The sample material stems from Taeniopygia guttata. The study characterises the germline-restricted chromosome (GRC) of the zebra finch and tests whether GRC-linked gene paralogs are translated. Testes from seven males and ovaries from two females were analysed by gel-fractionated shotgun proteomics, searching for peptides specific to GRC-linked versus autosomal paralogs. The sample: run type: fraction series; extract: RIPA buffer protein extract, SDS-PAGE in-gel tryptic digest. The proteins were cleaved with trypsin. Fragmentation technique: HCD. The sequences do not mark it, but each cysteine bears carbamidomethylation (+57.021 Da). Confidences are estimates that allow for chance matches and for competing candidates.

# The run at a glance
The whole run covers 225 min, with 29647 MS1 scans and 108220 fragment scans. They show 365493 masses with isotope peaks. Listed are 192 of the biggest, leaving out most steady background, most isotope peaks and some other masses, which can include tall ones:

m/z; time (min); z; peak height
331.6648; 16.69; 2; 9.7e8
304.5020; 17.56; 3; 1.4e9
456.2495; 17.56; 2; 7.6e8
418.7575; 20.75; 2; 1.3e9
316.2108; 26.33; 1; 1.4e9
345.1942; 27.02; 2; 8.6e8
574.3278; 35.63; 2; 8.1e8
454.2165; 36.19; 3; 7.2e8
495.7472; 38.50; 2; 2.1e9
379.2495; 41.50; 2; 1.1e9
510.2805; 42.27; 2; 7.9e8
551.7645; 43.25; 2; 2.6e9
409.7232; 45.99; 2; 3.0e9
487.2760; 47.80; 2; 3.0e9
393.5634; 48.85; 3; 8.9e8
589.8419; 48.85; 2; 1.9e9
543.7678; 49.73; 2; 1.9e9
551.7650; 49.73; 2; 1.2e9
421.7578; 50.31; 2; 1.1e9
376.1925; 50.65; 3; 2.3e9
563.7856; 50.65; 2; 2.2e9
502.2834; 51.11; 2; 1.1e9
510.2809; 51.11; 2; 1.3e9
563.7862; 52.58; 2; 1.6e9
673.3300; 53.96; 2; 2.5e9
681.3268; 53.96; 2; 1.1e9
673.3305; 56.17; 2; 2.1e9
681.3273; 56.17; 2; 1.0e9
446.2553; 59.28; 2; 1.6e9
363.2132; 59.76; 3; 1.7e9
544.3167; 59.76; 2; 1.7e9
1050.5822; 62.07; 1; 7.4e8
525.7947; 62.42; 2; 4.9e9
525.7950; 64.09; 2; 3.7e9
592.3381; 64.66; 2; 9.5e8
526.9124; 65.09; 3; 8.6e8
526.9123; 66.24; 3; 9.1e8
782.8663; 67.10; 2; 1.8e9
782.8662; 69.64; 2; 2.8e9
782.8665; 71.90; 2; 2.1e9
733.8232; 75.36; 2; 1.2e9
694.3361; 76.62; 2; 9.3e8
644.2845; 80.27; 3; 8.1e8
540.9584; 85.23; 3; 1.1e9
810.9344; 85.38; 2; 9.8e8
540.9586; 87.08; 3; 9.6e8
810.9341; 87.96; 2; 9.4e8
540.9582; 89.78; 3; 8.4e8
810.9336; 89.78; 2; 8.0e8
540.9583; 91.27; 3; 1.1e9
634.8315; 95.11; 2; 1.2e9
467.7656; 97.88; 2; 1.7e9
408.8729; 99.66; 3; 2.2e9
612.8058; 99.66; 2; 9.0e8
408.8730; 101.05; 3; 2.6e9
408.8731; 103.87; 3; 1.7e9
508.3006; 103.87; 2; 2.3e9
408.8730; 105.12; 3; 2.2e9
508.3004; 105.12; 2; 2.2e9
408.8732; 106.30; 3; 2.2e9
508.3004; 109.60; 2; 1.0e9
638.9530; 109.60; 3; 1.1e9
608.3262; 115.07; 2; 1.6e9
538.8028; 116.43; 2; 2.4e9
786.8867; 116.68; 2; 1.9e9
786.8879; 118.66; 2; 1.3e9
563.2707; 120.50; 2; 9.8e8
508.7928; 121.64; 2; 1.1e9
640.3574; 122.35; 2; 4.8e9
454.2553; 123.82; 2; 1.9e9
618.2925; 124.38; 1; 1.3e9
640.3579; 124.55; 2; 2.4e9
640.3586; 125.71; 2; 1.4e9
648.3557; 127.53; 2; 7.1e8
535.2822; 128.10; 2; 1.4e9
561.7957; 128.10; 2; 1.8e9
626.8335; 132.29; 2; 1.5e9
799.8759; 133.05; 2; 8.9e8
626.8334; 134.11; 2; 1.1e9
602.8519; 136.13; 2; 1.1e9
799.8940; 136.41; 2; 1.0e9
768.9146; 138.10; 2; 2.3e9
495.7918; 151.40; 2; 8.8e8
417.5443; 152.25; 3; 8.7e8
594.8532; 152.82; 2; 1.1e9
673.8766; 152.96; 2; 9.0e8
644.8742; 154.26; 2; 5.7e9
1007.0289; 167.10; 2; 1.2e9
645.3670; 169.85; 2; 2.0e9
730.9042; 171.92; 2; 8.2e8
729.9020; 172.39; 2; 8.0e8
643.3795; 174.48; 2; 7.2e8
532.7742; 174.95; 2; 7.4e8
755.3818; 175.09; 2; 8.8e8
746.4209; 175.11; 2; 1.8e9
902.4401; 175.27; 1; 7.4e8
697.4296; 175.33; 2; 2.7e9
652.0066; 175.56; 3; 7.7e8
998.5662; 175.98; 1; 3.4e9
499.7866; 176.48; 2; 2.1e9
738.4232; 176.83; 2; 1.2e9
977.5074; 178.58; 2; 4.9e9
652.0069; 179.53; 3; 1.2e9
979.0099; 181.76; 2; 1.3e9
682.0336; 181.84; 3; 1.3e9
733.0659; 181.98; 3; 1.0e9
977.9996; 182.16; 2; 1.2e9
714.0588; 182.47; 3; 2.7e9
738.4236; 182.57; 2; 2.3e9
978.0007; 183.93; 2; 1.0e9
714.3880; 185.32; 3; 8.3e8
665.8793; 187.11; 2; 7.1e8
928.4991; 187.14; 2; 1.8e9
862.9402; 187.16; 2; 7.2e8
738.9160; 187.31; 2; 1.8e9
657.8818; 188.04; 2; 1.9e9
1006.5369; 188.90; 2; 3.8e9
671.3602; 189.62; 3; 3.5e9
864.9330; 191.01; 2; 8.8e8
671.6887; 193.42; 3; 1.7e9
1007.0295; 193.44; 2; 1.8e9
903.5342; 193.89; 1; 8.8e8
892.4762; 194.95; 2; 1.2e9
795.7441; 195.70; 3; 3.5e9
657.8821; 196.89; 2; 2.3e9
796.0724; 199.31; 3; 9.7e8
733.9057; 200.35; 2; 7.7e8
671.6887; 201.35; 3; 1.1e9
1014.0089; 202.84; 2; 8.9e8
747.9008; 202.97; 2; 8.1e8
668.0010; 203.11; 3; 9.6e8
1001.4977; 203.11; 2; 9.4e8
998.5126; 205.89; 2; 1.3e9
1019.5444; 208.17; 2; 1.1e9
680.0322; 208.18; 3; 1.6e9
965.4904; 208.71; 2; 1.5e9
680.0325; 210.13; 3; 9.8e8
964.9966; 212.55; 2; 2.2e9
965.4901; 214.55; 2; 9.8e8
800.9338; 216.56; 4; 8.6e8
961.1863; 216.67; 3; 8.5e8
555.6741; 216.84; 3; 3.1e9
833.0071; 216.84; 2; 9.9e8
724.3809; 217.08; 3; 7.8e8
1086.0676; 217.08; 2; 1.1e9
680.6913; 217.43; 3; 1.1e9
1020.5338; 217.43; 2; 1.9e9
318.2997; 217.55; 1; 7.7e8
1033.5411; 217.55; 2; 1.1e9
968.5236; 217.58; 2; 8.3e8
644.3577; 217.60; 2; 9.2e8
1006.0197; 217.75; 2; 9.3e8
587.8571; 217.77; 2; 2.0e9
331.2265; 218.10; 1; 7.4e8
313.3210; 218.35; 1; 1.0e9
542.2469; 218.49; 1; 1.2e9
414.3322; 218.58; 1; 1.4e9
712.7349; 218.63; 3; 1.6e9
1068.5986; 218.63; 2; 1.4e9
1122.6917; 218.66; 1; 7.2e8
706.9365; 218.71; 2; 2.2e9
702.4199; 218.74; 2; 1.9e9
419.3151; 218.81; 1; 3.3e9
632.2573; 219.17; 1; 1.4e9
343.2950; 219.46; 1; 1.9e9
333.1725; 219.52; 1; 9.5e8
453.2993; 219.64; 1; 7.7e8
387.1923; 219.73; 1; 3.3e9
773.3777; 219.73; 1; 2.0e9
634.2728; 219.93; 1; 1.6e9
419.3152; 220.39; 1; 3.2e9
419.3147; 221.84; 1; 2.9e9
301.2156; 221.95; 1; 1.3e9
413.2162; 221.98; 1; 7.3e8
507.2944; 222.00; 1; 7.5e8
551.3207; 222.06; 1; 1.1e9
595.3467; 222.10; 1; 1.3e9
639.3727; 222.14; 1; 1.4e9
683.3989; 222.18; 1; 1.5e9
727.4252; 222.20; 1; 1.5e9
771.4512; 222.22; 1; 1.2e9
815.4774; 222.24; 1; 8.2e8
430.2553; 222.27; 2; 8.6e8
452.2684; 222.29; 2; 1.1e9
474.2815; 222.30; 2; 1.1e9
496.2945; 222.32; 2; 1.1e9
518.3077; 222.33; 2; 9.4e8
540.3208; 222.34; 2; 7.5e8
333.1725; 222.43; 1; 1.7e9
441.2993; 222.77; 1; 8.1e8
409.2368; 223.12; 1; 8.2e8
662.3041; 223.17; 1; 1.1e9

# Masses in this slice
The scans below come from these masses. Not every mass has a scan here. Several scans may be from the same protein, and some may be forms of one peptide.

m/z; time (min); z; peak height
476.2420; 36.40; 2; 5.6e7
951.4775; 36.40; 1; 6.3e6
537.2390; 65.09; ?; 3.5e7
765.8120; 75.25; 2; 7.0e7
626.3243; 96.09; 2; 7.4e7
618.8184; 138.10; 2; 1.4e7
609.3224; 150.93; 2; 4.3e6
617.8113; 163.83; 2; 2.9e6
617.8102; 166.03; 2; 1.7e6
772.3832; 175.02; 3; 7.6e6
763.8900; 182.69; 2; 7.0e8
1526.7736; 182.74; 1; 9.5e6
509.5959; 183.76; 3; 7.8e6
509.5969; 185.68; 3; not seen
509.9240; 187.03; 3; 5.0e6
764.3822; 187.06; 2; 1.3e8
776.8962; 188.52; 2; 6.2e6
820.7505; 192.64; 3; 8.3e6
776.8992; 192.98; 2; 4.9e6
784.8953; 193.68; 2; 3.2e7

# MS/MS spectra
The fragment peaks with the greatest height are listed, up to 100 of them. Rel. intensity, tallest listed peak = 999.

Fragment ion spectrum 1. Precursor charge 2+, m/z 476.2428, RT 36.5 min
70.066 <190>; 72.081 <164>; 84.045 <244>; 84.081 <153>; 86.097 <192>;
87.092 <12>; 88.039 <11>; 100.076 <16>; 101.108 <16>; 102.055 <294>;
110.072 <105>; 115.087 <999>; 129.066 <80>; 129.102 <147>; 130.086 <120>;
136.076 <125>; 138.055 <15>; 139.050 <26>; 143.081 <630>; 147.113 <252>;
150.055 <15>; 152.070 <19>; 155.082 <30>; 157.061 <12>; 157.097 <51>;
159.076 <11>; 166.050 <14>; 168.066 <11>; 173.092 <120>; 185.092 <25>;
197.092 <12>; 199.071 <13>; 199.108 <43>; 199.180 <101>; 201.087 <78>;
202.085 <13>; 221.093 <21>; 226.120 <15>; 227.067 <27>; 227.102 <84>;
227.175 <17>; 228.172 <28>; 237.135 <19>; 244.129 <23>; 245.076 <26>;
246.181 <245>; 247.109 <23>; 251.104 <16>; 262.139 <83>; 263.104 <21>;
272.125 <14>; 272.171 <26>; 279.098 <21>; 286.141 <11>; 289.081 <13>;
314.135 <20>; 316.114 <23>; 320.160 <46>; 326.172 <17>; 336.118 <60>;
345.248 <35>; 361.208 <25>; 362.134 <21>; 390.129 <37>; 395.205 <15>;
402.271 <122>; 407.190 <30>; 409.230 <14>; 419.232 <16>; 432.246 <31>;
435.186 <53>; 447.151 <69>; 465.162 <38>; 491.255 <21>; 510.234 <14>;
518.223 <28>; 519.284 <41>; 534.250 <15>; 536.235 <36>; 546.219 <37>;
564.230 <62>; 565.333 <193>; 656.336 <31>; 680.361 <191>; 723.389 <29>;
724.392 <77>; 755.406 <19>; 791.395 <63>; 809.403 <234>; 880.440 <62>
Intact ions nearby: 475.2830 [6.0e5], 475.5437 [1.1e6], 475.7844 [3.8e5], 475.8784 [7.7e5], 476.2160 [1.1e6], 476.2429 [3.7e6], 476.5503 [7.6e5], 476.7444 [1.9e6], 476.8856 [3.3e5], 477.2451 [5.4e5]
Assigned peaks: 147.113 = y1, 246.181 = y2, 345.248 = y3, 402.271 = y4, 565.333 = y5, 680.361 = y6, 809.403 = y7, 880.440 = y8, 143.081 = b2, 272.125 = b3, 129.102 = y1-H2O, 130.086 = y1-NH3, 228.172 = y2-H2O, 791.395 = y7-H2O, 115.087 = a2, 244.129 = a3, 157.097 = int. GV, 173.092 = int. AE-CO, 201.087 = int. AE, 221.093 = int. YG, 227.067 = int. ED-H2O, 245.076 = int. ED, 251.104 = int. DY-CO, 279.098 = int. DY, 316.114 = int. AED, 320.160 = int. YGV, 336.118 = int. DYG, 419.232 = int. YGVV, 435.186 = int. DYGV, 465.162 = int. EDYG, 72.081 = imm. V, 84.045 = imm. E-H2O, 84.081 = imm. K-NH3, 88.039 = imm. D, 101.108 = imm. K, 102.055 = imm. E, 136.076 = imm. Y
What it could be:
1. AAEDYGVVK (99%)
From: Transgelin (TAGLN, B5FXC3)

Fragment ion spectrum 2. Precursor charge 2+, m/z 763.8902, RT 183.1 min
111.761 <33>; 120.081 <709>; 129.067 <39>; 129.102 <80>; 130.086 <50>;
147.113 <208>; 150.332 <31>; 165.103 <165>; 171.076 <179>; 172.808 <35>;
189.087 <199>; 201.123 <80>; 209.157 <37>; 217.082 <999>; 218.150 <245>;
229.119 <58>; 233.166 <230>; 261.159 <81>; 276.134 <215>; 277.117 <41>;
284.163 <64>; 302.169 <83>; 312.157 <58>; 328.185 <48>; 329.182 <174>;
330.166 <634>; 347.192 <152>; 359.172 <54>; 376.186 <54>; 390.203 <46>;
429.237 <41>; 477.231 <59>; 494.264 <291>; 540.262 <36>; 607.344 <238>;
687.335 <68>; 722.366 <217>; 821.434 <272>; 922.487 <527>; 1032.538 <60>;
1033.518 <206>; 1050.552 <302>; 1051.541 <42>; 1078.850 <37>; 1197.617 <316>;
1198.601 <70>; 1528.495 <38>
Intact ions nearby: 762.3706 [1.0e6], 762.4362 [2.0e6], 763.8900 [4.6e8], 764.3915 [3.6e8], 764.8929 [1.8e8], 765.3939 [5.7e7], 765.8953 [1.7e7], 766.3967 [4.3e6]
Assigned peaks: 147.113 = y1, 218.150 = y2, 347.192 = y3, 494.264 = y4, 607.344 = y5, 722.366 = y6, 821.434 = y7, 922.487 = y8, 1050.552 = y9, 1197.617 = y10, 217.082 = b2, 330.166 = b3, 477.231 = b4, 1033.518 = b9, 129.102 = y1-H2O, 130.086 = y1-NH3, 201.123 = y2-NH3, 329.182 = y3-H2O, 1032.538 = y9-H2O, 312.157 = b3-H2O, 189.087 = a2, 302.169 = a3, 229.119 = int. DI, 233.166 = int. IF-CO, 261.159 = int. IF, 276.134 = int. FQ, 277.117 = int. FE, 328.185 = int. VDL, 376.186 = int. DIF, 390.203 = int. LFE, 429.237 = int. TVDL, 120.081 = imm. F
What it could be:
1. TDIFQTVDLFEAK (99%)
From: Transgelin (TAGLN, B5FXC3)

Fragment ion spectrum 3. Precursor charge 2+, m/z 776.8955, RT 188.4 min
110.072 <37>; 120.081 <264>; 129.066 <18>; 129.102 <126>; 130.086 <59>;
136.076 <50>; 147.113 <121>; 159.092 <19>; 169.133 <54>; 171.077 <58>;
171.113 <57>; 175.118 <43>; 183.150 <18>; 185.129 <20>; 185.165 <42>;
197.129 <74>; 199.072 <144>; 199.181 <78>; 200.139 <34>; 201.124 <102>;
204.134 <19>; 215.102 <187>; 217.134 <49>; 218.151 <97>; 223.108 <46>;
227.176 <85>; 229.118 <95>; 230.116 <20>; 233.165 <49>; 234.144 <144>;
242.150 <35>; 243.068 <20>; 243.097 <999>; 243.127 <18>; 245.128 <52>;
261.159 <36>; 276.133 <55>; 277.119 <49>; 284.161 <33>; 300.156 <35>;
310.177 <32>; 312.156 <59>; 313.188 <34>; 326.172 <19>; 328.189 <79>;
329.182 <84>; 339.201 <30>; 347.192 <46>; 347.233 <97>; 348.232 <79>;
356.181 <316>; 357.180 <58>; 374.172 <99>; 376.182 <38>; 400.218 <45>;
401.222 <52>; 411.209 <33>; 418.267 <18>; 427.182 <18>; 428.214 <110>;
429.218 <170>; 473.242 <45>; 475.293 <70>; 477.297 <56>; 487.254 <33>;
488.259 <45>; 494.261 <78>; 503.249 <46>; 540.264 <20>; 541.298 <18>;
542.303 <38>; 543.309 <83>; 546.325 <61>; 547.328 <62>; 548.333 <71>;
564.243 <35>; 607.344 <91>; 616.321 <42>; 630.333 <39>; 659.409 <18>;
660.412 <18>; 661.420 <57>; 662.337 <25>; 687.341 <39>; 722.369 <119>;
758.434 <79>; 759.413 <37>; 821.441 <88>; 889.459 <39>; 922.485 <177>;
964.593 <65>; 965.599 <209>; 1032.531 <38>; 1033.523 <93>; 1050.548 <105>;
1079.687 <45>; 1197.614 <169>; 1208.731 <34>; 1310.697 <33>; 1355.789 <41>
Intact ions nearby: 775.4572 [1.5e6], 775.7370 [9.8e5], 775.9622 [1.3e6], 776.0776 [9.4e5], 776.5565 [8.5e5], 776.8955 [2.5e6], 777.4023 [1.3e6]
Against scan 2, this peptide measures about 26.01 Da heavier. Recurring here: that scan's y3, y4, y5, y6, y7, y8, y9 and y10. Moved by the same mass: scan 2's b2 to 243.097, b3 to 356.181, b4 to 503.249.
Assigned peaks: 147.113 = y1, 218.151 = y2, 347.192 = y3, 494.261 = y4, 607.344 = y5, 722.369 = y6, 821.441 = y7, 922.485 = y8, 1050.548 = y9, 1197.614 = y10, 1310.697 = y11, 243.097 = b2, 356.181 = b3, 503.249 = b4, 129.102 = y1-H2O, 130.086 = y1-NH3, 200.139 = y2-H2O, 201.124 = y2-NH3, 329.182 = y3-H2O, 1032.531 = y9-H2O, 1033.523 = y9-NH3, 215.102 = a2, 328.189 = a3, 229.118 = int. DI, 230.116 = int. QT, 233.165 = int. IF-CO, 261.159 = int. IF, 276.133 = int. FQ, 277.119 = int. FE, 120.081 = imm. F
What it could be:
1. [Delta:H(2)C(2)]-TDIFQTVDLFEAK (85%)
From: Transgelin (TAGLN, B5FXC3)

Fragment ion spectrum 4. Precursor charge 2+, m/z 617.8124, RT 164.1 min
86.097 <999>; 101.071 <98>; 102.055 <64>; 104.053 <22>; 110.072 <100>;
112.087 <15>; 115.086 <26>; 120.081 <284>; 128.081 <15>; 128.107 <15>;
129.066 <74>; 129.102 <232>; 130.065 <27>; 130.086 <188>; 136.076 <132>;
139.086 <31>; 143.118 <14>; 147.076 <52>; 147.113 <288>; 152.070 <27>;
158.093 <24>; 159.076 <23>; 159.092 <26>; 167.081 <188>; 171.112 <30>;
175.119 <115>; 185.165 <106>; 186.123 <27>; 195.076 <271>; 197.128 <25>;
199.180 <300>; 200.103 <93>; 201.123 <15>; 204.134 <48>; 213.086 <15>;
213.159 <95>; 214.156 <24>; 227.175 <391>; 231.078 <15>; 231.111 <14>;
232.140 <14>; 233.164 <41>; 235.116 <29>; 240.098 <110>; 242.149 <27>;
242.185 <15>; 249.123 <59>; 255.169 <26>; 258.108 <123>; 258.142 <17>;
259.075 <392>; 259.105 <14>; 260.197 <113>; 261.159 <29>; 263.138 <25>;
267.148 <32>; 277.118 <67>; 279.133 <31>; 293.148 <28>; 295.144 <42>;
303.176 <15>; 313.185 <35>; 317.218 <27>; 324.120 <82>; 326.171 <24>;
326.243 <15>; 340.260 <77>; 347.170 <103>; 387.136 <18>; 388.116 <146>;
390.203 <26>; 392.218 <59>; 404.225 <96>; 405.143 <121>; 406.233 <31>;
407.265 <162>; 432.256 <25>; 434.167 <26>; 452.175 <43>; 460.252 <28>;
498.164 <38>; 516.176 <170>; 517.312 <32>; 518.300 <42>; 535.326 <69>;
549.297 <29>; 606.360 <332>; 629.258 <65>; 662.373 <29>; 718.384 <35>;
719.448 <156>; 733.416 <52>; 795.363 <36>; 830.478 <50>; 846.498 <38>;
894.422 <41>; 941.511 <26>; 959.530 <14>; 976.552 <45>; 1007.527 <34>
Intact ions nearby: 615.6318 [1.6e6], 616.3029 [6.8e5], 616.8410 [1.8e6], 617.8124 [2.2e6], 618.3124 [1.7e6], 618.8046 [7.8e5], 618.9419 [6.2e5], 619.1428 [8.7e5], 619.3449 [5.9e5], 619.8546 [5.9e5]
Assigned peaks: 147.113 = y1, 260.197 = y2, 407.265 = y3, 535.326 = y4, 606.360 = y5, 719.448 = y6, 976.552 = y8, 259.075 = b2, 388.116 = b3, 516.176 = b4, 629.258 = b5, 129.102 = y1-H2O, 130.086 = y1-NH3, 242.185 = y2-H2O, 517.312 = y4-H2O, 518.300 = y4-NH3, 830.478 = y7-NH3, 195.076 = b2-CH4SO, 324.120 = b3-CH4SO, 452.175 = b4-CH4SO, 498.164 = b4-H2O, 231.078 = a2, 200.103 = int. AQ, 214.156 = int. QI-CO, 233.164 = int. FL-CO, 240.098 = int. EQ-H2O, 242.149 = int. QI, 258.108 = int. EQ, 261.159 = int. FL, 313.185 = int. QIA, 347.170 = int. AQF, 387.136 = int. M[Oxidation]EQ-H2O, 405.143 = int. M[Oxidation]EQ, 460.252 = int. IAQF, 86.097 = imm. L/I, 101.071 = imm. Q, 102.055 = imm. E, 104.053 = imm. M, 120.081 = imm. F
What it could be:
1. [Gln->pyro-Glu]-QM[Oxidation]EQIAQFLK (99%)
From: Transgelin (TAGLN, B5FXC3)

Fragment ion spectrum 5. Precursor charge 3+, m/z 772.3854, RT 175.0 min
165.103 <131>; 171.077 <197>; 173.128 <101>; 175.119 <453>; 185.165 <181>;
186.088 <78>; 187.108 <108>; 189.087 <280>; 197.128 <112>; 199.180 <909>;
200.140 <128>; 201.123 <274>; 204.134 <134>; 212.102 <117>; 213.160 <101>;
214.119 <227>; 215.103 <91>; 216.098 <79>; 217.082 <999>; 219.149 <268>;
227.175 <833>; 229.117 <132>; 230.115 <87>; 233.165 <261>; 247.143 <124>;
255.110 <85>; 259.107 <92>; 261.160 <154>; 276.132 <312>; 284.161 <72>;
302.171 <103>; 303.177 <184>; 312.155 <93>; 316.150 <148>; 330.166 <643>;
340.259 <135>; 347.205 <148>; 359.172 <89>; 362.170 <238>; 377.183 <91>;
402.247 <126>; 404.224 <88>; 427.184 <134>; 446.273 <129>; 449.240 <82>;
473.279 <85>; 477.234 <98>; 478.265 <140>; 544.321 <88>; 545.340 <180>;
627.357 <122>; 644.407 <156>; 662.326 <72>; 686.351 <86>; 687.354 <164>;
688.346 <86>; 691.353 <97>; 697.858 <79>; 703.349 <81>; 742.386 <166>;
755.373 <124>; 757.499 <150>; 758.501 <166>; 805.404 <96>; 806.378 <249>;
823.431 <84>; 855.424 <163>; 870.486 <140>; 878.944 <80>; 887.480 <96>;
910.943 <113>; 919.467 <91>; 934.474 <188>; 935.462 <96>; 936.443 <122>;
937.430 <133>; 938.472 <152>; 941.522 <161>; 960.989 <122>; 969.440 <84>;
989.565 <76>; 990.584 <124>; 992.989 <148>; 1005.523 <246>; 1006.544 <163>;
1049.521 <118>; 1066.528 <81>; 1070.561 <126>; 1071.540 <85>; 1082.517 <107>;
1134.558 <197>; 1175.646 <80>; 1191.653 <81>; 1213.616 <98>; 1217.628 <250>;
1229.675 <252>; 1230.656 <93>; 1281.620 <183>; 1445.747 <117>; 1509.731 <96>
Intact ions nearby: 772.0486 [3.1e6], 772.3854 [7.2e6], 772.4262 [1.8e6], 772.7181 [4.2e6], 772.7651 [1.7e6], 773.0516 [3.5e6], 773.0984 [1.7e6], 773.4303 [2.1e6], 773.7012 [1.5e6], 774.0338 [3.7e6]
Assigned peaks: 175.119 = y1, 303.177 = y2, 402.247 = y3, 473.279 = y4, 544.321 = y5, 691.353 = y6, 806.378 = y7, 934.474 = y8, 1005.523 = y9, 1134.558 = y10, 1281.620 = y11, 697.858 = y12²⁺, 1509.731 = y13, 755.373 = y13²⁺, 855.424 = y15²⁺, 919.467 = y16²⁺, 992.989 = y17²⁺, 662.326 = y17³⁺, 1049.521 = y18²⁺, 217.082 = b2, 330.166 = b3, 477.234 = b4, 805.404 = b7, 627.357 = y6-CH4SO, 742.386 = y7-CH4SO, 1070.561 = y10-CH4SO, 1217.628 = y11-CH4SO, 823.431 = y15-CH4SO²⁺, 910.943 = y16-NH3²⁺, 960.989 = y17-CH4SO²⁺, 312.155 = b3-H2O, 189.087 = a2, 302.171 = a3, 449.240 = a4, 316.150 = int. TVD, 359.172 = int. FQT-H2O, 377.183 = int. FQT
What it could be:
1. TDIFQTVDLFEAKDM[Oxidation]AAVQR isolated at M+1 (99%)
From: Transgelin (TAGLN, B5FXC3)

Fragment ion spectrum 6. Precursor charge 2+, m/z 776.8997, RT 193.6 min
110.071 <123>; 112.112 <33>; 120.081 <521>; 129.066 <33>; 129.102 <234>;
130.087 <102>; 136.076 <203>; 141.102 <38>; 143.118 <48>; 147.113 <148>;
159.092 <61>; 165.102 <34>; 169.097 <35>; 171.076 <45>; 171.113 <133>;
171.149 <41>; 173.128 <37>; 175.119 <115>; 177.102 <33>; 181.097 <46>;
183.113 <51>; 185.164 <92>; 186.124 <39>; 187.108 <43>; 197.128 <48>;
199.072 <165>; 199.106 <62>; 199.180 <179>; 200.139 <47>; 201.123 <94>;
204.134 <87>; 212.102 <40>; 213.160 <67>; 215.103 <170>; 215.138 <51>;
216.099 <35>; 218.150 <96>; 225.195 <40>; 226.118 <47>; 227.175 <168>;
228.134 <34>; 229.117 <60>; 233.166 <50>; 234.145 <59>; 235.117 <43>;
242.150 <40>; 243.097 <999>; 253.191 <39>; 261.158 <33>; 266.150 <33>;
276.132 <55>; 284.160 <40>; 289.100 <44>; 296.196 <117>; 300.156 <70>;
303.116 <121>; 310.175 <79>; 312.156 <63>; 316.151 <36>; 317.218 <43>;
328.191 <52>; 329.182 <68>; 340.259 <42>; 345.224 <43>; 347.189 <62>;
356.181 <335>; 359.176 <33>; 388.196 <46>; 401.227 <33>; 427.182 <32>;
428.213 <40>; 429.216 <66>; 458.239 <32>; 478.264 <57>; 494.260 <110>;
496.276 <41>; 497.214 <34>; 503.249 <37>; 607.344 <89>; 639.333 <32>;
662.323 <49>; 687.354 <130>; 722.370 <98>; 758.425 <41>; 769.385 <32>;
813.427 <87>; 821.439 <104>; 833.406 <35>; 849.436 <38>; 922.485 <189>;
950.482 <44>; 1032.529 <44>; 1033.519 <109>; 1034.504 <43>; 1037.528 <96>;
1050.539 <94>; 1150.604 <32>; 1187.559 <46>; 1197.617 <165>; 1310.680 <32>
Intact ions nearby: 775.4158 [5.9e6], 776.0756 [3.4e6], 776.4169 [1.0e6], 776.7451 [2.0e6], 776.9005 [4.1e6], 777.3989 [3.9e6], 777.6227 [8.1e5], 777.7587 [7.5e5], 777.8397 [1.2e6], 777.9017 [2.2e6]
The same precursor as scan 3, but 5 min later. Recurring here: that scan's y3, y4, y5, y6, y7, y8, y9 and y10.
Assigned peaks: 147.113 = y1, 218.150 = y2, 347.189 = y3, 494.260 = y4, 607.344 = y5, 722.370 = y6, 821.439 = y7, 922.485 = y8, 1050.539 = y9, 1197.617 = y10, 243.097 = b2, 356.181 = b3, 503.249 = b4, 129.102 = y1-H2O, 130.087 = y1-NH3, 200.139 = y2-H2O, 201.123 = y2-NH3, 329.182 = y3-H2O, 1032.529 = y9-H2O, 1033.519 = y9-NH3, 215.103 = a2, 229.117 = int. DI, 233.166 = int. IF-CO, 261.158 = int. IF, 276.132 = int. FQ, 316.151 = int. TVD, 120.081 = imm. F
What it could be:
1. [Delta:H(2)C(2)]-TDIFQTVDLFEAK (85%)
From: Transgelin (TAGLN, B5FXC3)

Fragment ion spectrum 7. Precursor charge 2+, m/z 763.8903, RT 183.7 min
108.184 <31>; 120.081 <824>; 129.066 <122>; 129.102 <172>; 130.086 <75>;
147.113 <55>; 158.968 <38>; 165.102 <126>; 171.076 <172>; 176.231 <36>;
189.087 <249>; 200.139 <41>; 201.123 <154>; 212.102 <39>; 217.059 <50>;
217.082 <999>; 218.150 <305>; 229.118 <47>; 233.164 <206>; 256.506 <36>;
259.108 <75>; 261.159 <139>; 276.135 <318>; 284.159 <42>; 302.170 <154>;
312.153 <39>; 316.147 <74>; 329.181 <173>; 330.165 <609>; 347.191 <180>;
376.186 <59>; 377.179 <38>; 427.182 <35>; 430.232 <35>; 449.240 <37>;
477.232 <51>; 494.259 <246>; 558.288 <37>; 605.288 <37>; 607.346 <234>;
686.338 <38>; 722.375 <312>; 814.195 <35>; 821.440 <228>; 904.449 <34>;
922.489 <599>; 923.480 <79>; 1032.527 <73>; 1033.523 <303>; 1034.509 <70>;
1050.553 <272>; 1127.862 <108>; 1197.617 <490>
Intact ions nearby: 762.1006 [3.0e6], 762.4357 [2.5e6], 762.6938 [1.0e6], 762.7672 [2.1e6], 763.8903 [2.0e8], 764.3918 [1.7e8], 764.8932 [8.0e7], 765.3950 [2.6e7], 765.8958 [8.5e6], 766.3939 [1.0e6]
Same precursor as scan 2. Shared peaks include scan 2's y3, y4, y5, y6, y7, y8, y9 and y10.
Assigned peaks: 147.113 = y1, 218.150 = y2, 347.191 = y3, 494.259 = y4, 607.346 = y5, 722.375 = y6, 821.440 = y7, 922.489 = y8, 1050.553 = y9, 1197.617 = y10, 217.082 = b2, 330.165 = b3, 477.232 = b4, 605.288 = b5, 1033.523 = b9, 129.102 = y1-H2O, 130.086 = y1-NH3, 200.139 = y2-H2O, 201.123 = y2-NH3, 329.181 = y3-H2O, 1032.527 = y9-H2O, 312.153 = b3-H2O, 189.087 = a2, 302.170 = a3, 449.240 = a4, 229.118 = int. DI, 233.164 = int. IF-CO, 261.159 = int. IF, 276.135 = int. FQ, 316.147 = int. TVD, 376.186 = int. DIF, 377.179 = int. FQT, 120.081 = imm. F
What it could be:
1. TDIFQTVDLFEAK (99%)
From: Transgelin (TAGLN, B5FXC3)

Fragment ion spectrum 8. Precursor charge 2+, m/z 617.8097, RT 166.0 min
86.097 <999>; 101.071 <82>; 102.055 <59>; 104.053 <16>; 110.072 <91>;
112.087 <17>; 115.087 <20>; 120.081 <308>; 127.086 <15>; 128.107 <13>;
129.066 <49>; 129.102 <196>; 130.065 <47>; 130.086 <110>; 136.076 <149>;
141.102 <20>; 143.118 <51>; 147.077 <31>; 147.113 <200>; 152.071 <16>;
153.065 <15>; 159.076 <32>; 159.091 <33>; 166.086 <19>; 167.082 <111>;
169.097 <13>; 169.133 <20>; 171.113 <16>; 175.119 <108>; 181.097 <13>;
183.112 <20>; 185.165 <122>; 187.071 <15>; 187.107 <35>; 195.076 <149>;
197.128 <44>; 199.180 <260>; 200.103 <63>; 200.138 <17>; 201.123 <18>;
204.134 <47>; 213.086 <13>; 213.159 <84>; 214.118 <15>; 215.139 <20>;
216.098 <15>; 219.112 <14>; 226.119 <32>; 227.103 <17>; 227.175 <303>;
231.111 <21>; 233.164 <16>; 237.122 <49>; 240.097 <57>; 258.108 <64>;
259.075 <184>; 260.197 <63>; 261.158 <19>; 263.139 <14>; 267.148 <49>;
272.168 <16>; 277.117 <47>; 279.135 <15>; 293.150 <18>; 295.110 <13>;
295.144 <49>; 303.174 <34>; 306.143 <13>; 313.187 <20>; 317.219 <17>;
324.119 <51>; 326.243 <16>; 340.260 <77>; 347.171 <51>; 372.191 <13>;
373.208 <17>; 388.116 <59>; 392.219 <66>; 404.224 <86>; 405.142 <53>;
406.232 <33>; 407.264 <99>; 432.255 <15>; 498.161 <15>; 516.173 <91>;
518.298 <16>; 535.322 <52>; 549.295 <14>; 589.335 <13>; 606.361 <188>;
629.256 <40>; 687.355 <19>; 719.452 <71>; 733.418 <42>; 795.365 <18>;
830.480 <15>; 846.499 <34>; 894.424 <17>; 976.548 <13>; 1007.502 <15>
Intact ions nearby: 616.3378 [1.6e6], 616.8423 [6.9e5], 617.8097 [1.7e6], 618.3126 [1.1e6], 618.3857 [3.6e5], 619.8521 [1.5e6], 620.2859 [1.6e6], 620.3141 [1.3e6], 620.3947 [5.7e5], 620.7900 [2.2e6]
Same precursor as scan 4, but 2 min later. Shared peaks include that scan's b5, y1, y2, y3, y4, y5, y6 and y8.
Assigned peaks: 147.113 = y1, 260.197 = y2, 407.264 = y3, 535.322 = y4, 606.361 = y5, 719.452 = y6, 976.548 = y8, 259.075 = b2, 388.116 = b3, 516.173 = b4, 629.256 = b5, 129.102 = y1-H2O, 130.086 = y1-NH3, 518.298 = y4-NH3, 589.335 = y5-NH3, 830.480 = y7-NH3, 195.076 = b2-CH4SO, 324.119 = b3-CH4SO, 498.161 = b4-H2O, 200.103 = int. AQ, 233.164 = int. FL-CO, 240.097 = int. EQ-H2O, 258.108 = int. EQ, 261.158 = int. FL, 313.187 = int. QIA, 347.171 = int. AQF, 405.142 = int. M[Oxidation]EQ, 86.097 = imm. L/I, 101.071 = imm. Q, 102.055 = imm. E, 104.053 = imm. M, 120.081 = imm. F
What it could be:
1. [Gln->pyro-Glu]-QM[Oxidation]EQIAQFLK (99%)
From: Transgelin (TAGLN, B5FXC3)

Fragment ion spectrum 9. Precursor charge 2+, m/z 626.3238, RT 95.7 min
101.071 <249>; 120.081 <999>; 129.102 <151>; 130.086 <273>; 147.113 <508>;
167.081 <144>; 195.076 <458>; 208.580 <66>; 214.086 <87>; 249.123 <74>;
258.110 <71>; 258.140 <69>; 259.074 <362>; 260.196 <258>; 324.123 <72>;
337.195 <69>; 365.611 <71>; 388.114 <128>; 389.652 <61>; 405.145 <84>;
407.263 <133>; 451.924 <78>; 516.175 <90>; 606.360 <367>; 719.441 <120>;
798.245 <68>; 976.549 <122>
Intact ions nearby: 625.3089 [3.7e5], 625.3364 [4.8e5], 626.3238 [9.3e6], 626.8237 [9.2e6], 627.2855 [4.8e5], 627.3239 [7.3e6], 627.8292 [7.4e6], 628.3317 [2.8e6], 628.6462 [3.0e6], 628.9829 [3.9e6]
Compared with scan 4, this peptide measures about 17.02 Da heavier. The peaks in common include that scan's y1, y2, y3, y5, y6 and y8. Moved by the same mass: that scan's b3 to 405.145.
Assigned peaks: 147.113 = y1, 260.196 = y2, 407.263 = y3, 606.360 = y5, 719.441 = y6, 976.549 = y8, 405.145 = b3, 129.102 = y1-H2O, 130.086 = y1-NH3, 259.074 = b2-NH3, 388.114 = b3-NH3, 516.175 = b4-NH3, 101.071 = a1, 258.110 = int. EQ, 120.081 = imm. F
What it could be:
1. QM[Oxidation]EQIAQFLK (99%)
From: Transgelin (TAGLN, B5FXC3)

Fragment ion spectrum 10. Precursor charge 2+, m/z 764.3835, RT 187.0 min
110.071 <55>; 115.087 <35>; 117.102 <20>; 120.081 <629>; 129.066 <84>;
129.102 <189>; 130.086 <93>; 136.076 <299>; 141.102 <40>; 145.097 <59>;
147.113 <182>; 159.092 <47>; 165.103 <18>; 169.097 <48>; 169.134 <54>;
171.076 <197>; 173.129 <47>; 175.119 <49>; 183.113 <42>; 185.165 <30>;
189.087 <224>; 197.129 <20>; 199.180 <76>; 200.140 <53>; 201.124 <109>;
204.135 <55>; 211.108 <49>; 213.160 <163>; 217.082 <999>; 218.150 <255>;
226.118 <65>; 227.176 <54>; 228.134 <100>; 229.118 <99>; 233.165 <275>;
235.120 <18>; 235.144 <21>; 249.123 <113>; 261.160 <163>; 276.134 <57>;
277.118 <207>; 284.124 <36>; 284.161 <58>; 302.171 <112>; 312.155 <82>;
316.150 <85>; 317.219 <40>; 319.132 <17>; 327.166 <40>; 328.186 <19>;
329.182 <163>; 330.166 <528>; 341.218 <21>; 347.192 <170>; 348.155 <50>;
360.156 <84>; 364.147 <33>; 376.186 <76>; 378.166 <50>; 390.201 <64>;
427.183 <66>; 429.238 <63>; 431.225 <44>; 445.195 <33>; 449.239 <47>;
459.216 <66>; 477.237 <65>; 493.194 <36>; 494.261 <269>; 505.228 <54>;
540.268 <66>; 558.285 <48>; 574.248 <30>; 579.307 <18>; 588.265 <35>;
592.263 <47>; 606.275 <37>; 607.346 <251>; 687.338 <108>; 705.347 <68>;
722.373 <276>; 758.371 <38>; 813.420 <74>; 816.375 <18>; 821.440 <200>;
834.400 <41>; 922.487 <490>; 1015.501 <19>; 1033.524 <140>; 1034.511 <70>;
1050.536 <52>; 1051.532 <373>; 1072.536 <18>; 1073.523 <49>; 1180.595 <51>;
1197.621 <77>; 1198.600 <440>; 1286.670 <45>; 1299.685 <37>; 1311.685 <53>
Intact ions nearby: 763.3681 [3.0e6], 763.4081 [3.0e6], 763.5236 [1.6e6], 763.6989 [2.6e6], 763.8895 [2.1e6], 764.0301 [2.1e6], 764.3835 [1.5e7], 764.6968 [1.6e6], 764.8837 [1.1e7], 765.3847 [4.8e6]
Compared with scan 7, this peptide measures about 0.99 Da heavier. Recurring here: scan 7's y1, y2, y3, y4, y5, y6, y7 and y8. Shifted by that mass: scan 7's b5 to 606.275, b9 to 1034.511, y9 to 1051.532, y10 to 1198.600.
Assigned peaks: 147.113 = y1, 218.150 = y2, 347.192 = y3, 494.261 = y4, 607.346 = y5, 722.373 = y6, 821.440 = y7, 922.487 = y8, 1051.532 = y9, 1198.600 = y10, 1311.685 = y11, 217.082 = b2, 330.166 = b3, 477.237 = b4, 606.275 = b5, 1034.511 = b9, 129.102 = y1-H2O, 130.086 = y1-NH3, 200.140 = y2-H2O, 201.124 = y2-NH3, 329.182 = y3-H2O, 705.347 = y6-NH3, 1033.524 = y9-H2O, 1180.595 = y10-H2O, 312.155 = b3-H2O, 588.265 = b5-H2O, 189.087 = a2, 302.171 = a3, 449.239 = a4, 229.118 = int. DI, 233.165 = int. IF-CO, 249.123 = int. FQ[Deamidated]-CO, 261.160 = int. IF, 277.118 = int. FQ[Deamidated], 316.150 = int. TVD, 328.186 = int. VDL, 348.155 = int. FEA, 360.156 = int. FQ[Deamidated]T-H2O, 376.186 = int. DIF, 378.166 = int. FQ[Deamidated]T, 390.201 = int. IFQ[Deamidated], 429.238 = int. TVDL, 445.195 = int. Q[Deamidated]TVD, 505.228 = int. DIFQ[Deamidated], 120.081 = imm. F
What it could be:
1. TDIFQ[Deamidated]TVDLFEAK (99%)
From: Transgelin (TAGLN, B5FXC3)

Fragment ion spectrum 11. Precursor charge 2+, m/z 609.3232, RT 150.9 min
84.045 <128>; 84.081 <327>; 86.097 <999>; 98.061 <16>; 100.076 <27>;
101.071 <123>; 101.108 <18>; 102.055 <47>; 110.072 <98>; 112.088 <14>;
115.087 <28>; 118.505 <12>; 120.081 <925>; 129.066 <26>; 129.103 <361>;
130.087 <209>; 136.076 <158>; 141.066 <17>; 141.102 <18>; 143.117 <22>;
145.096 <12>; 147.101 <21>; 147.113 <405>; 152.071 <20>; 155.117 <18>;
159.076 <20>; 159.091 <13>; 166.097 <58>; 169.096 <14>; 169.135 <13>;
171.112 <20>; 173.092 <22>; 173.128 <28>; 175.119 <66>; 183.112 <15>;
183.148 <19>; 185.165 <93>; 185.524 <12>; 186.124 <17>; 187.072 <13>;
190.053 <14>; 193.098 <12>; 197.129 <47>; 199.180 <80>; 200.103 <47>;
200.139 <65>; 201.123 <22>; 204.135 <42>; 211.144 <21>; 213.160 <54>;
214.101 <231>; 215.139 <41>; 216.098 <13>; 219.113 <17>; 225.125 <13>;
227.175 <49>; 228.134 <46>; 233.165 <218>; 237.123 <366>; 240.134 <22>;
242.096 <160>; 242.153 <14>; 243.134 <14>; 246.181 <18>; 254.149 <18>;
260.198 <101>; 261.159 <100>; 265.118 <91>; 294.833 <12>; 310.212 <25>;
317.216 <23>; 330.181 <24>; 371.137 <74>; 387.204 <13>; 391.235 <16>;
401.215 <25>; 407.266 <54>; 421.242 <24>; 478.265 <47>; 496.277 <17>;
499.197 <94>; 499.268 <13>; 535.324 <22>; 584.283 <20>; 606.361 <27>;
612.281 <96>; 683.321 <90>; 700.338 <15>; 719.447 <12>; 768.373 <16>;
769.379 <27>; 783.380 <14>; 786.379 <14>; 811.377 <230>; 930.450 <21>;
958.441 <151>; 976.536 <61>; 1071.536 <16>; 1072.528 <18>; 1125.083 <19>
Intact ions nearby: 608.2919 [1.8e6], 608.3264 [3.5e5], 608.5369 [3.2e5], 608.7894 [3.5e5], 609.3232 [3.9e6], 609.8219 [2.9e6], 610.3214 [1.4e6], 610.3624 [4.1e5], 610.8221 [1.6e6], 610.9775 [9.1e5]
Against scan 9, the neutral mass is about 34.00 Da lighter. Recurring here: scan 9's y1, y2, y3, y5 and y6. Shifted by that mass: scan 9's b3 to 371.137.
Assigned peaks: 147.113 = y1, 260.198 = y2, 407.266 = y3, 535.324 = y4, 606.361 = y5, 719.447 = y6, 371.137 = b3, 499.197 = b4, 612.281 = b5, 683.321 = b6, 811.377 = b7, 958.441 = b8, 1071.536 = b9, 129.103 = y1-H2O, 130.087 = y1-NH3, 242.096 = b2-H2O, 101.071 = a1, 584.283 = a5, 783.380 = a7, 930.450 = a8, 200.103 = int. AQ, 233.165 = int. FL-CO, 261.159 = int. FL, 84.045 = imm. Q-NH3, 84.081 = imm. K-NH3, 86.097 = imm. L/I, 101.108 = imm. K, 120.081 = imm. F
What it could be:
1. QME[Dehydrated]QIAQFLK (50%)
From: Transgelin (TAGLN, B5FXC3), if the peptide is right

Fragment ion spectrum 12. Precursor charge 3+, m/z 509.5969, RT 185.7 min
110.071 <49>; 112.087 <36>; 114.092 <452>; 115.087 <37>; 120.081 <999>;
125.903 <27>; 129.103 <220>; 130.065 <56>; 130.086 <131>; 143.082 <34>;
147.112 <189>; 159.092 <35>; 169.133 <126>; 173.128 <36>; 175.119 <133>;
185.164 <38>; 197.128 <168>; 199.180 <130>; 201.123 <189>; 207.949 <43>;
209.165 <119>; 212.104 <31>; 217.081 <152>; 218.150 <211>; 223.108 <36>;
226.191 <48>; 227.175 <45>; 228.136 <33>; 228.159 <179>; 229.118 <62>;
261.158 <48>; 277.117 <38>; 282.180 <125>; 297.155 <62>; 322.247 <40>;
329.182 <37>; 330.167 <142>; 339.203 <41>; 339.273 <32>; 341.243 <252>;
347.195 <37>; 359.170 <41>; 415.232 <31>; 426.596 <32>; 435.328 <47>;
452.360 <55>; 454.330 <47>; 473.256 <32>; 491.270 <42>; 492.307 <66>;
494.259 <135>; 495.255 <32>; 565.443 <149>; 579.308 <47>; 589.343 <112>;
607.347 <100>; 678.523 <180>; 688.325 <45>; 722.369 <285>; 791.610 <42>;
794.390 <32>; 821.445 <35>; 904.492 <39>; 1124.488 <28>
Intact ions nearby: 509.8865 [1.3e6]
The same neutral mass as scan 7, in a different charge state, but 2 min later. Shared peaks include scan 7's b3, y1, y2, y3, y4, y5, y6 and y7.
Assigned peaks: 147.112 = y1, 218.150 = y2, 347.195 = y3, 494.259 = y4, 607.347 = y5, 722.369 = y6, 821.445 = y7, 217.081 = b2, 330.167 = b3, 129.103 = y1-H2O, 130.086 = y1-NH3, 201.123 = y2-NH3, 329.182 = y3-H2O, 589.343 = y5-H2O, 904.492 = y8-H2O, 688.325 = b6-H2O, 229.118 = int. DI, 261.158 = int. IF, 277.117 = int. FE, 120.081 = imm. F
What it could be:
1. TDIFQTVDLFEAK (99%)
From: Transgelin (TAGLN, B5FXC3)

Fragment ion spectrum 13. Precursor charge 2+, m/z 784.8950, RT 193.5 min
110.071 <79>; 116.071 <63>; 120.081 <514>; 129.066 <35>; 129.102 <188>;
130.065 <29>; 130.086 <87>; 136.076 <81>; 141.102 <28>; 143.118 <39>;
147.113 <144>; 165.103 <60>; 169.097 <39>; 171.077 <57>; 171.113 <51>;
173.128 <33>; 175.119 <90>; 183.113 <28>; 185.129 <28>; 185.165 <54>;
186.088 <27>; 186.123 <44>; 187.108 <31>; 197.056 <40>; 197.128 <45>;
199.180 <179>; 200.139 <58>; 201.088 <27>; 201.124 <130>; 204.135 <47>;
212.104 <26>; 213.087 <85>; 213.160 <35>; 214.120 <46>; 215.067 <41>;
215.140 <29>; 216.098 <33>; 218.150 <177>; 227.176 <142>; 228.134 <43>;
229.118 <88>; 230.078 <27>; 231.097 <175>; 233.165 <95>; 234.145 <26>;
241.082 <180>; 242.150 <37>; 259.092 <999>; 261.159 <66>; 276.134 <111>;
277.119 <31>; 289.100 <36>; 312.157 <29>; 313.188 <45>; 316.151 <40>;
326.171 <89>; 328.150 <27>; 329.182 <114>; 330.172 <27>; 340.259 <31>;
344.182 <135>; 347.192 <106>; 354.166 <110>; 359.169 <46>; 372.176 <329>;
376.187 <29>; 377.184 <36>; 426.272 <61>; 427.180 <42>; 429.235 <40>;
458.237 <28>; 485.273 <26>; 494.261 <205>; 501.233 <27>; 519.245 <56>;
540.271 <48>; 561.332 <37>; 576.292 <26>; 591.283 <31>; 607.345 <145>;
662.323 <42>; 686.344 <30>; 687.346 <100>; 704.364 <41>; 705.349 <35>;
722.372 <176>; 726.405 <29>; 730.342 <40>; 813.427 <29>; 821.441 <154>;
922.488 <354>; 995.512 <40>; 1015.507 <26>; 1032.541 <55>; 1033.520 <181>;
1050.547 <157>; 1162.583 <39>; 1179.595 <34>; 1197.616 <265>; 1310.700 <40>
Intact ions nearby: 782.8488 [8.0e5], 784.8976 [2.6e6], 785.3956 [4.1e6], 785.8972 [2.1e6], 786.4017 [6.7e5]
Relative to scan 12, the neutral mass is about 42.01 Da heavier. Shared peaks include scan 12's y1, y2, y3, y4, y5, y6 and y7. Moved by the same mass: scan 12's b2 to 259.092, b3 to 372.176.
Assigned peaks: 147.113 = y1, 218.150 = y2, 347.192 = y3, 494.261 = y4, 607.345 = y5, 722.372 = y6, 821.441 = y7, 922.488 = y8, 1050.547 = y9, 1197.616 = y10, 1310.700 = y11, 259.092 = b2, 372.176 = b3, 519.245 = b4, 129.102 = y1-H2O, 130.086 = y1-NH3, 200.139 = y2-H2O, 201.124 = y2-NH3, 329.182 = y3-H2O, 704.364 = y6-H2O, 705.349 = y6-NH3, 1032.541 = y9-H2O, 1033.520 = y9-NH3, 1179.595 = y10-H2O, 241.082 = b2-H2O, 354.166 = b3-H2O, 501.233 = b4-H2O, 730.342 = b6-H2O, 116.071 = a1, 231.097 = a2, 344.182 = a3, 201.088 = int. EA, 229.118 = int. DI, 233.165 = int. IF-CO, 261.159 = int. IF, 276.134 = int. FQ, 277.119 = int. FE, 316.151 = int. TVD, 359.169 = int. FQT-H2O, 376.187 = int. DIF, 377.184 = int. FQT, 429.235 = int. TVDL, 120.081 = imm. F
What it could be:
1. [Acetyl]-TDIFQTVDLFEAK (85%)
From: Transgelin (TAGLN, B5FXC3)

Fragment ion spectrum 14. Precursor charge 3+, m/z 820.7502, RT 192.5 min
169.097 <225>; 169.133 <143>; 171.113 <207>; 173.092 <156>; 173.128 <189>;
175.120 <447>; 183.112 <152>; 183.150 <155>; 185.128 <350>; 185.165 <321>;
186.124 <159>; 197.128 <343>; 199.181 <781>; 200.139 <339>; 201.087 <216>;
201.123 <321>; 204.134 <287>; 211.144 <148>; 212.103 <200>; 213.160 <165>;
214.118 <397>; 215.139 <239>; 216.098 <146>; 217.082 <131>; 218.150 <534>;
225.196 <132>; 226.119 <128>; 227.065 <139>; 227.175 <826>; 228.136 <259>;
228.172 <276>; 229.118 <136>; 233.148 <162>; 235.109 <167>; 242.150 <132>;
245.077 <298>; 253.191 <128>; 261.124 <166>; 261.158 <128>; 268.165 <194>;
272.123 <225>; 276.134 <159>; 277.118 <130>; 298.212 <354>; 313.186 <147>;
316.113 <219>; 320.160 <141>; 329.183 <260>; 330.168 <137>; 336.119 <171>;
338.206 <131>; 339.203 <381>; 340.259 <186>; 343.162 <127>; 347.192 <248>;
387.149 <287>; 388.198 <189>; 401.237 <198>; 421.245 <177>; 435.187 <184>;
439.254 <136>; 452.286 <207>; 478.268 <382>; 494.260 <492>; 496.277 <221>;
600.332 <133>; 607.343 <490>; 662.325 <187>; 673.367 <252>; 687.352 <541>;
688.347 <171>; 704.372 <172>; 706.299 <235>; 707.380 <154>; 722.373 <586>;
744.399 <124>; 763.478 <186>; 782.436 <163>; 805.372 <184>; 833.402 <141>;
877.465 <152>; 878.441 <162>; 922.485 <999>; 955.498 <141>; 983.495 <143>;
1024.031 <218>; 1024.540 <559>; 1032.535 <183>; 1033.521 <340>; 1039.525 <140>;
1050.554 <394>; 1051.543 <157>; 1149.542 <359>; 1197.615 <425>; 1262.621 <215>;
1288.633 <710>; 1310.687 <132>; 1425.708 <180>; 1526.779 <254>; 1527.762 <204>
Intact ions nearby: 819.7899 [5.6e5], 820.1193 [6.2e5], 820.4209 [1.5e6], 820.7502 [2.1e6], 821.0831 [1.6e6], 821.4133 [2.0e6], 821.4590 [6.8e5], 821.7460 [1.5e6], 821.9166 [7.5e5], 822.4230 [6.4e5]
Assigned peaks: 218.150 = y2, 347.192 = y3, 494.260 = y4, 607.343 = y5, 722.373 = y6, 922.485 = y8, 1050.554 = y9, 1197.615 = y10, 1310.687 = y11, 1425.708 = y12, 1526.779 = y13, 877.465 = y15²⁺, 955.498 = y17²⁺, 272.123 = b3, 387.149 = b4, 706.299 = b7, 805.372 = b8, 1149.542 = b11, 1262.621 = b12, 983.495 = b18²⁺, 200.139 = y2-H2O, 201.123 = y2-NH3, 329.183 = y3-H2O, 330.168 = y3-NH3, 704.372 = y6-H2O, 1032.535 = y9-H2O, 1033.521 = y9-NH3, 316.113 = int. AED, 320.160 = int. YGV, 336.119 = int. DYG, 435.187 = int. DYGV
What it could be:
1. AAEDYGVVKTDIFQTVDLFEAK isolated at M+1 (99%)
From: Transgelin (TAGLN, B5FXC3)

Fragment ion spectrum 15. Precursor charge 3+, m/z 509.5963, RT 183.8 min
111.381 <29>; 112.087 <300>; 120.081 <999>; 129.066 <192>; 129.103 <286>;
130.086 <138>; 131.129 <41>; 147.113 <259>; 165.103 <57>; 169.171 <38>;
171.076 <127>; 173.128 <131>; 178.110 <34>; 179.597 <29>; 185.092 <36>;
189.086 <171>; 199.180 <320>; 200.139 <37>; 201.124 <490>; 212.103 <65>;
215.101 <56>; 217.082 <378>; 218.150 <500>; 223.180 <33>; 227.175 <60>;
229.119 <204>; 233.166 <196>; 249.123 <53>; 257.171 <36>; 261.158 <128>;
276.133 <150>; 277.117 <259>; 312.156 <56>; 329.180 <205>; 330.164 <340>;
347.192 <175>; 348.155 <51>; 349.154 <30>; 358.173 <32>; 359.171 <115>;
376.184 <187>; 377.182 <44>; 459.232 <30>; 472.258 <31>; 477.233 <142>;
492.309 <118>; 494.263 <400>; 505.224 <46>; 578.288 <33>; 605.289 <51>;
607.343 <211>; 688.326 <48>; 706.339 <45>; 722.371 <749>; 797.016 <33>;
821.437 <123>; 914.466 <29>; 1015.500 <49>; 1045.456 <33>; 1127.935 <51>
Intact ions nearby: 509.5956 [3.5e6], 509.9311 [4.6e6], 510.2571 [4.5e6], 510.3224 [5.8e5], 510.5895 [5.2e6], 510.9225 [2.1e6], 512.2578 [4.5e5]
The same neutral mass as scan 7, at another charge and at about the same time. Shared peaks include that scan's b5, y1, y2, y3, y4, y5, y6 and y7.
Assigned peaks: 147.113 = y1, 218.150 = y2, 347.192 = y3, 494.263 = y4, 607.343 = y5, 722.371 = y6, 821.437 = y7, 217.082 = b2, 330.164 = b3, 477.233 = b4, 605.289 = b5, 706.339 = b6, 129.103 = y1-H2O, 130.086 = y1-NH3, 200.139 = y2-H2O, 201.124 = y2-NH3, 329.180 = y3-H2O, 312.156 = b3-H2O, 688.326 = b6-H2O, 1015.500 = b9-H2O, 189.086 = a2, 215.101 = int. VD, 229.119 = int. DI, 233.166 = int. IF-CO, 249.123 = int. FE-CO, 261.158 = int. IF, 276.133 = int. FQ, 277.117 = int. FE, 348.155 = int. FEA, 359.171 = int. FQT-H2O, 376.184 = int. DIF, 377.182 = int. FQT, 505.224 = int. DLFE, 120.081 = imm. F
What it could be:
1. TDIFQTVDLFEAK (99%)
From: Transgelin (TAGLN, B5FXC3)

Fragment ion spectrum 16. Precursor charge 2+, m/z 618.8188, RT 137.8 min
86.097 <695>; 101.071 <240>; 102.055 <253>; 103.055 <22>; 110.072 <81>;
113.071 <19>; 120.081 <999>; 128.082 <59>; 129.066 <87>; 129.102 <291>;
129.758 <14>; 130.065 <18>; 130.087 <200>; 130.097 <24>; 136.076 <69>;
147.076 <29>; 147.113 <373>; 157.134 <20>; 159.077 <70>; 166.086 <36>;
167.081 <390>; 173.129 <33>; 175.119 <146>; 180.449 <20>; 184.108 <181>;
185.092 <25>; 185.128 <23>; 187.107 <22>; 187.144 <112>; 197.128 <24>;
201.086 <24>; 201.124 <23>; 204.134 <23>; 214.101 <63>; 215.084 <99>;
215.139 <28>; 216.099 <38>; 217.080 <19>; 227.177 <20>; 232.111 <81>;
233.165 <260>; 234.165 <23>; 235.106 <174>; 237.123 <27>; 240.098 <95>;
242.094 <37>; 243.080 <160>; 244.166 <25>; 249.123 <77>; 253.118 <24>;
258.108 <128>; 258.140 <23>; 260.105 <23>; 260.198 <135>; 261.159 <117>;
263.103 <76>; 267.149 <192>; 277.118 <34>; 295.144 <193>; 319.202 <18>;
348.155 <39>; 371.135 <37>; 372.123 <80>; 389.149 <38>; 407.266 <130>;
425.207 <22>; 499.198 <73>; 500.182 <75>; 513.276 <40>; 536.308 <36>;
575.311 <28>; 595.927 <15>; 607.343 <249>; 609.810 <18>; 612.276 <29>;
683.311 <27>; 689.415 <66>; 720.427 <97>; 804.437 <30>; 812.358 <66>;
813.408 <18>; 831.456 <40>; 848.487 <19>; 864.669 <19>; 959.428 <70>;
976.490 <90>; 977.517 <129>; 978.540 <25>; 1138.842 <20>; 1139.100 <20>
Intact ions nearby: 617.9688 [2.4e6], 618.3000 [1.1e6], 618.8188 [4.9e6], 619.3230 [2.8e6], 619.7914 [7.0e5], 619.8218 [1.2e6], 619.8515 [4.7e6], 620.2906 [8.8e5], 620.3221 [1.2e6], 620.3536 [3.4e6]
Against scan 9, this peptide measures about 15.01 Da lighter. Shared peaks include scan 9's y1, y2 and y3.
Assigned peaks: 147.113 = y1, 260.198 = y2, 407.266 = y3, 536.308 = y4, 607.343 = y5, 720.427 = y6, 848.487 = y7, 977.517 = y8, 260.105 = b2, 389.149 = b3, 129.102 = y1-H2O, 130.087 = y1-NH3, 831.456 = y7-NH3, 242.094 = b2-H2O, 243.080 = b2-NH3, 371.135 = b3-H2O, 372.123 = b3-NH3, 499.198 = b4-H2O, 500.182 = b4-NH3, 612.276 = b5-H2O, 683.311 = b6-H2O, 812.358 = b7-H2O, 959.428 = b8-H2O, 101.071 = a1, 232.111 = a2, 609.810 = p-H2O²⁺, 157.134 = int. IA-CO, 185.128 = int. IA, 201.086 = int. AQ[Deamidated], 233.165 = int. FL-CO, 240.098 = int. EQ-H2O, 249.123 = int. Q[Deamidated]F-CO, 258.108 = int. EQ, 261.159 = int. FL, 277.118 = int. Q[Deamidated]F, 348.155 = int. AQ[Deamidated]F, 86.097 = imm. L/I, 102.055 = imm. E, 120.081 = imm. F
What it could be:
1. QMEQIAQ[Deamidated]FLK (99%)
From: Transgelin (TAGLN, B5FXC3)

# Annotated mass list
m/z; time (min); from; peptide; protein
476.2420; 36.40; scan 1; AAEDYGVVK; TAGLN
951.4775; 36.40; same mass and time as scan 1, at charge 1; AAEDYGVVK; TAGLN
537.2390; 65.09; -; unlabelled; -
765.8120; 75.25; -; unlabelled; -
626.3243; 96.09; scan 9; QM[Oxidation]EQIAQFLK; TAGLN
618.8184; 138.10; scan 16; QMEQIAQ[Deamidated]FLK; TAGLN
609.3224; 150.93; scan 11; QME[Dehydrated]QIAQFLK (uncertain); TAGLN, if the peptide is right
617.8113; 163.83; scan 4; [Gln->pyro-Glu]-QM[Oxidation]EQIAQFLK; TAGLN
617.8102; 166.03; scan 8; [Gln->pyro-Glu]-QM[Oxidation]EQIAQFLK; TAGLN
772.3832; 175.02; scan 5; TDIFQTVDLFEAKDM[Oxidation]AAVQR isolated at M+1; TAGLN
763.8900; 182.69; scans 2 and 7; TDIFQTVDLFEAK; TAGLN
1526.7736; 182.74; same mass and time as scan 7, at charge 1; TDIFQTVDLFEAK; TAGLN
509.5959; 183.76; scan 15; TDIFQTVDLFEAK; TAGLN
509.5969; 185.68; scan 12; TDIFQTVDLFEAK; TAGLN
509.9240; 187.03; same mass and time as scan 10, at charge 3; TDIFQ[Deamidated]TVDLFEAK; TAGLN
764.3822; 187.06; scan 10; TDIFQ[Deamidated]TVDLFEAK; TAGLN
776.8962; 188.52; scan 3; [Delta:H(2)C(2)]-TDIFQTVDLFEAK; TAGLN
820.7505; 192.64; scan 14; AAEDYGVVKTDIFQTVDLFEAK isolated at M+1; TAGLN
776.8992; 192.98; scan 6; [Delta:H(2)C(2)]-TDIFQTVDLFEAK; TAGLN
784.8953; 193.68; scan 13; [Acetyl]-TDIFQTVDLFEAK; TAGLN

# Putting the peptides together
- Scans 1, 2, 3, 4, 5, 6, 7, 8, 9, 10, 12, 13, 14, 15 and 16: 5 peptides of Transgelin (TAGLN, B5FXC3). These scans cover residues 90-128 of its 152 residues. Scan 11 may belong here too.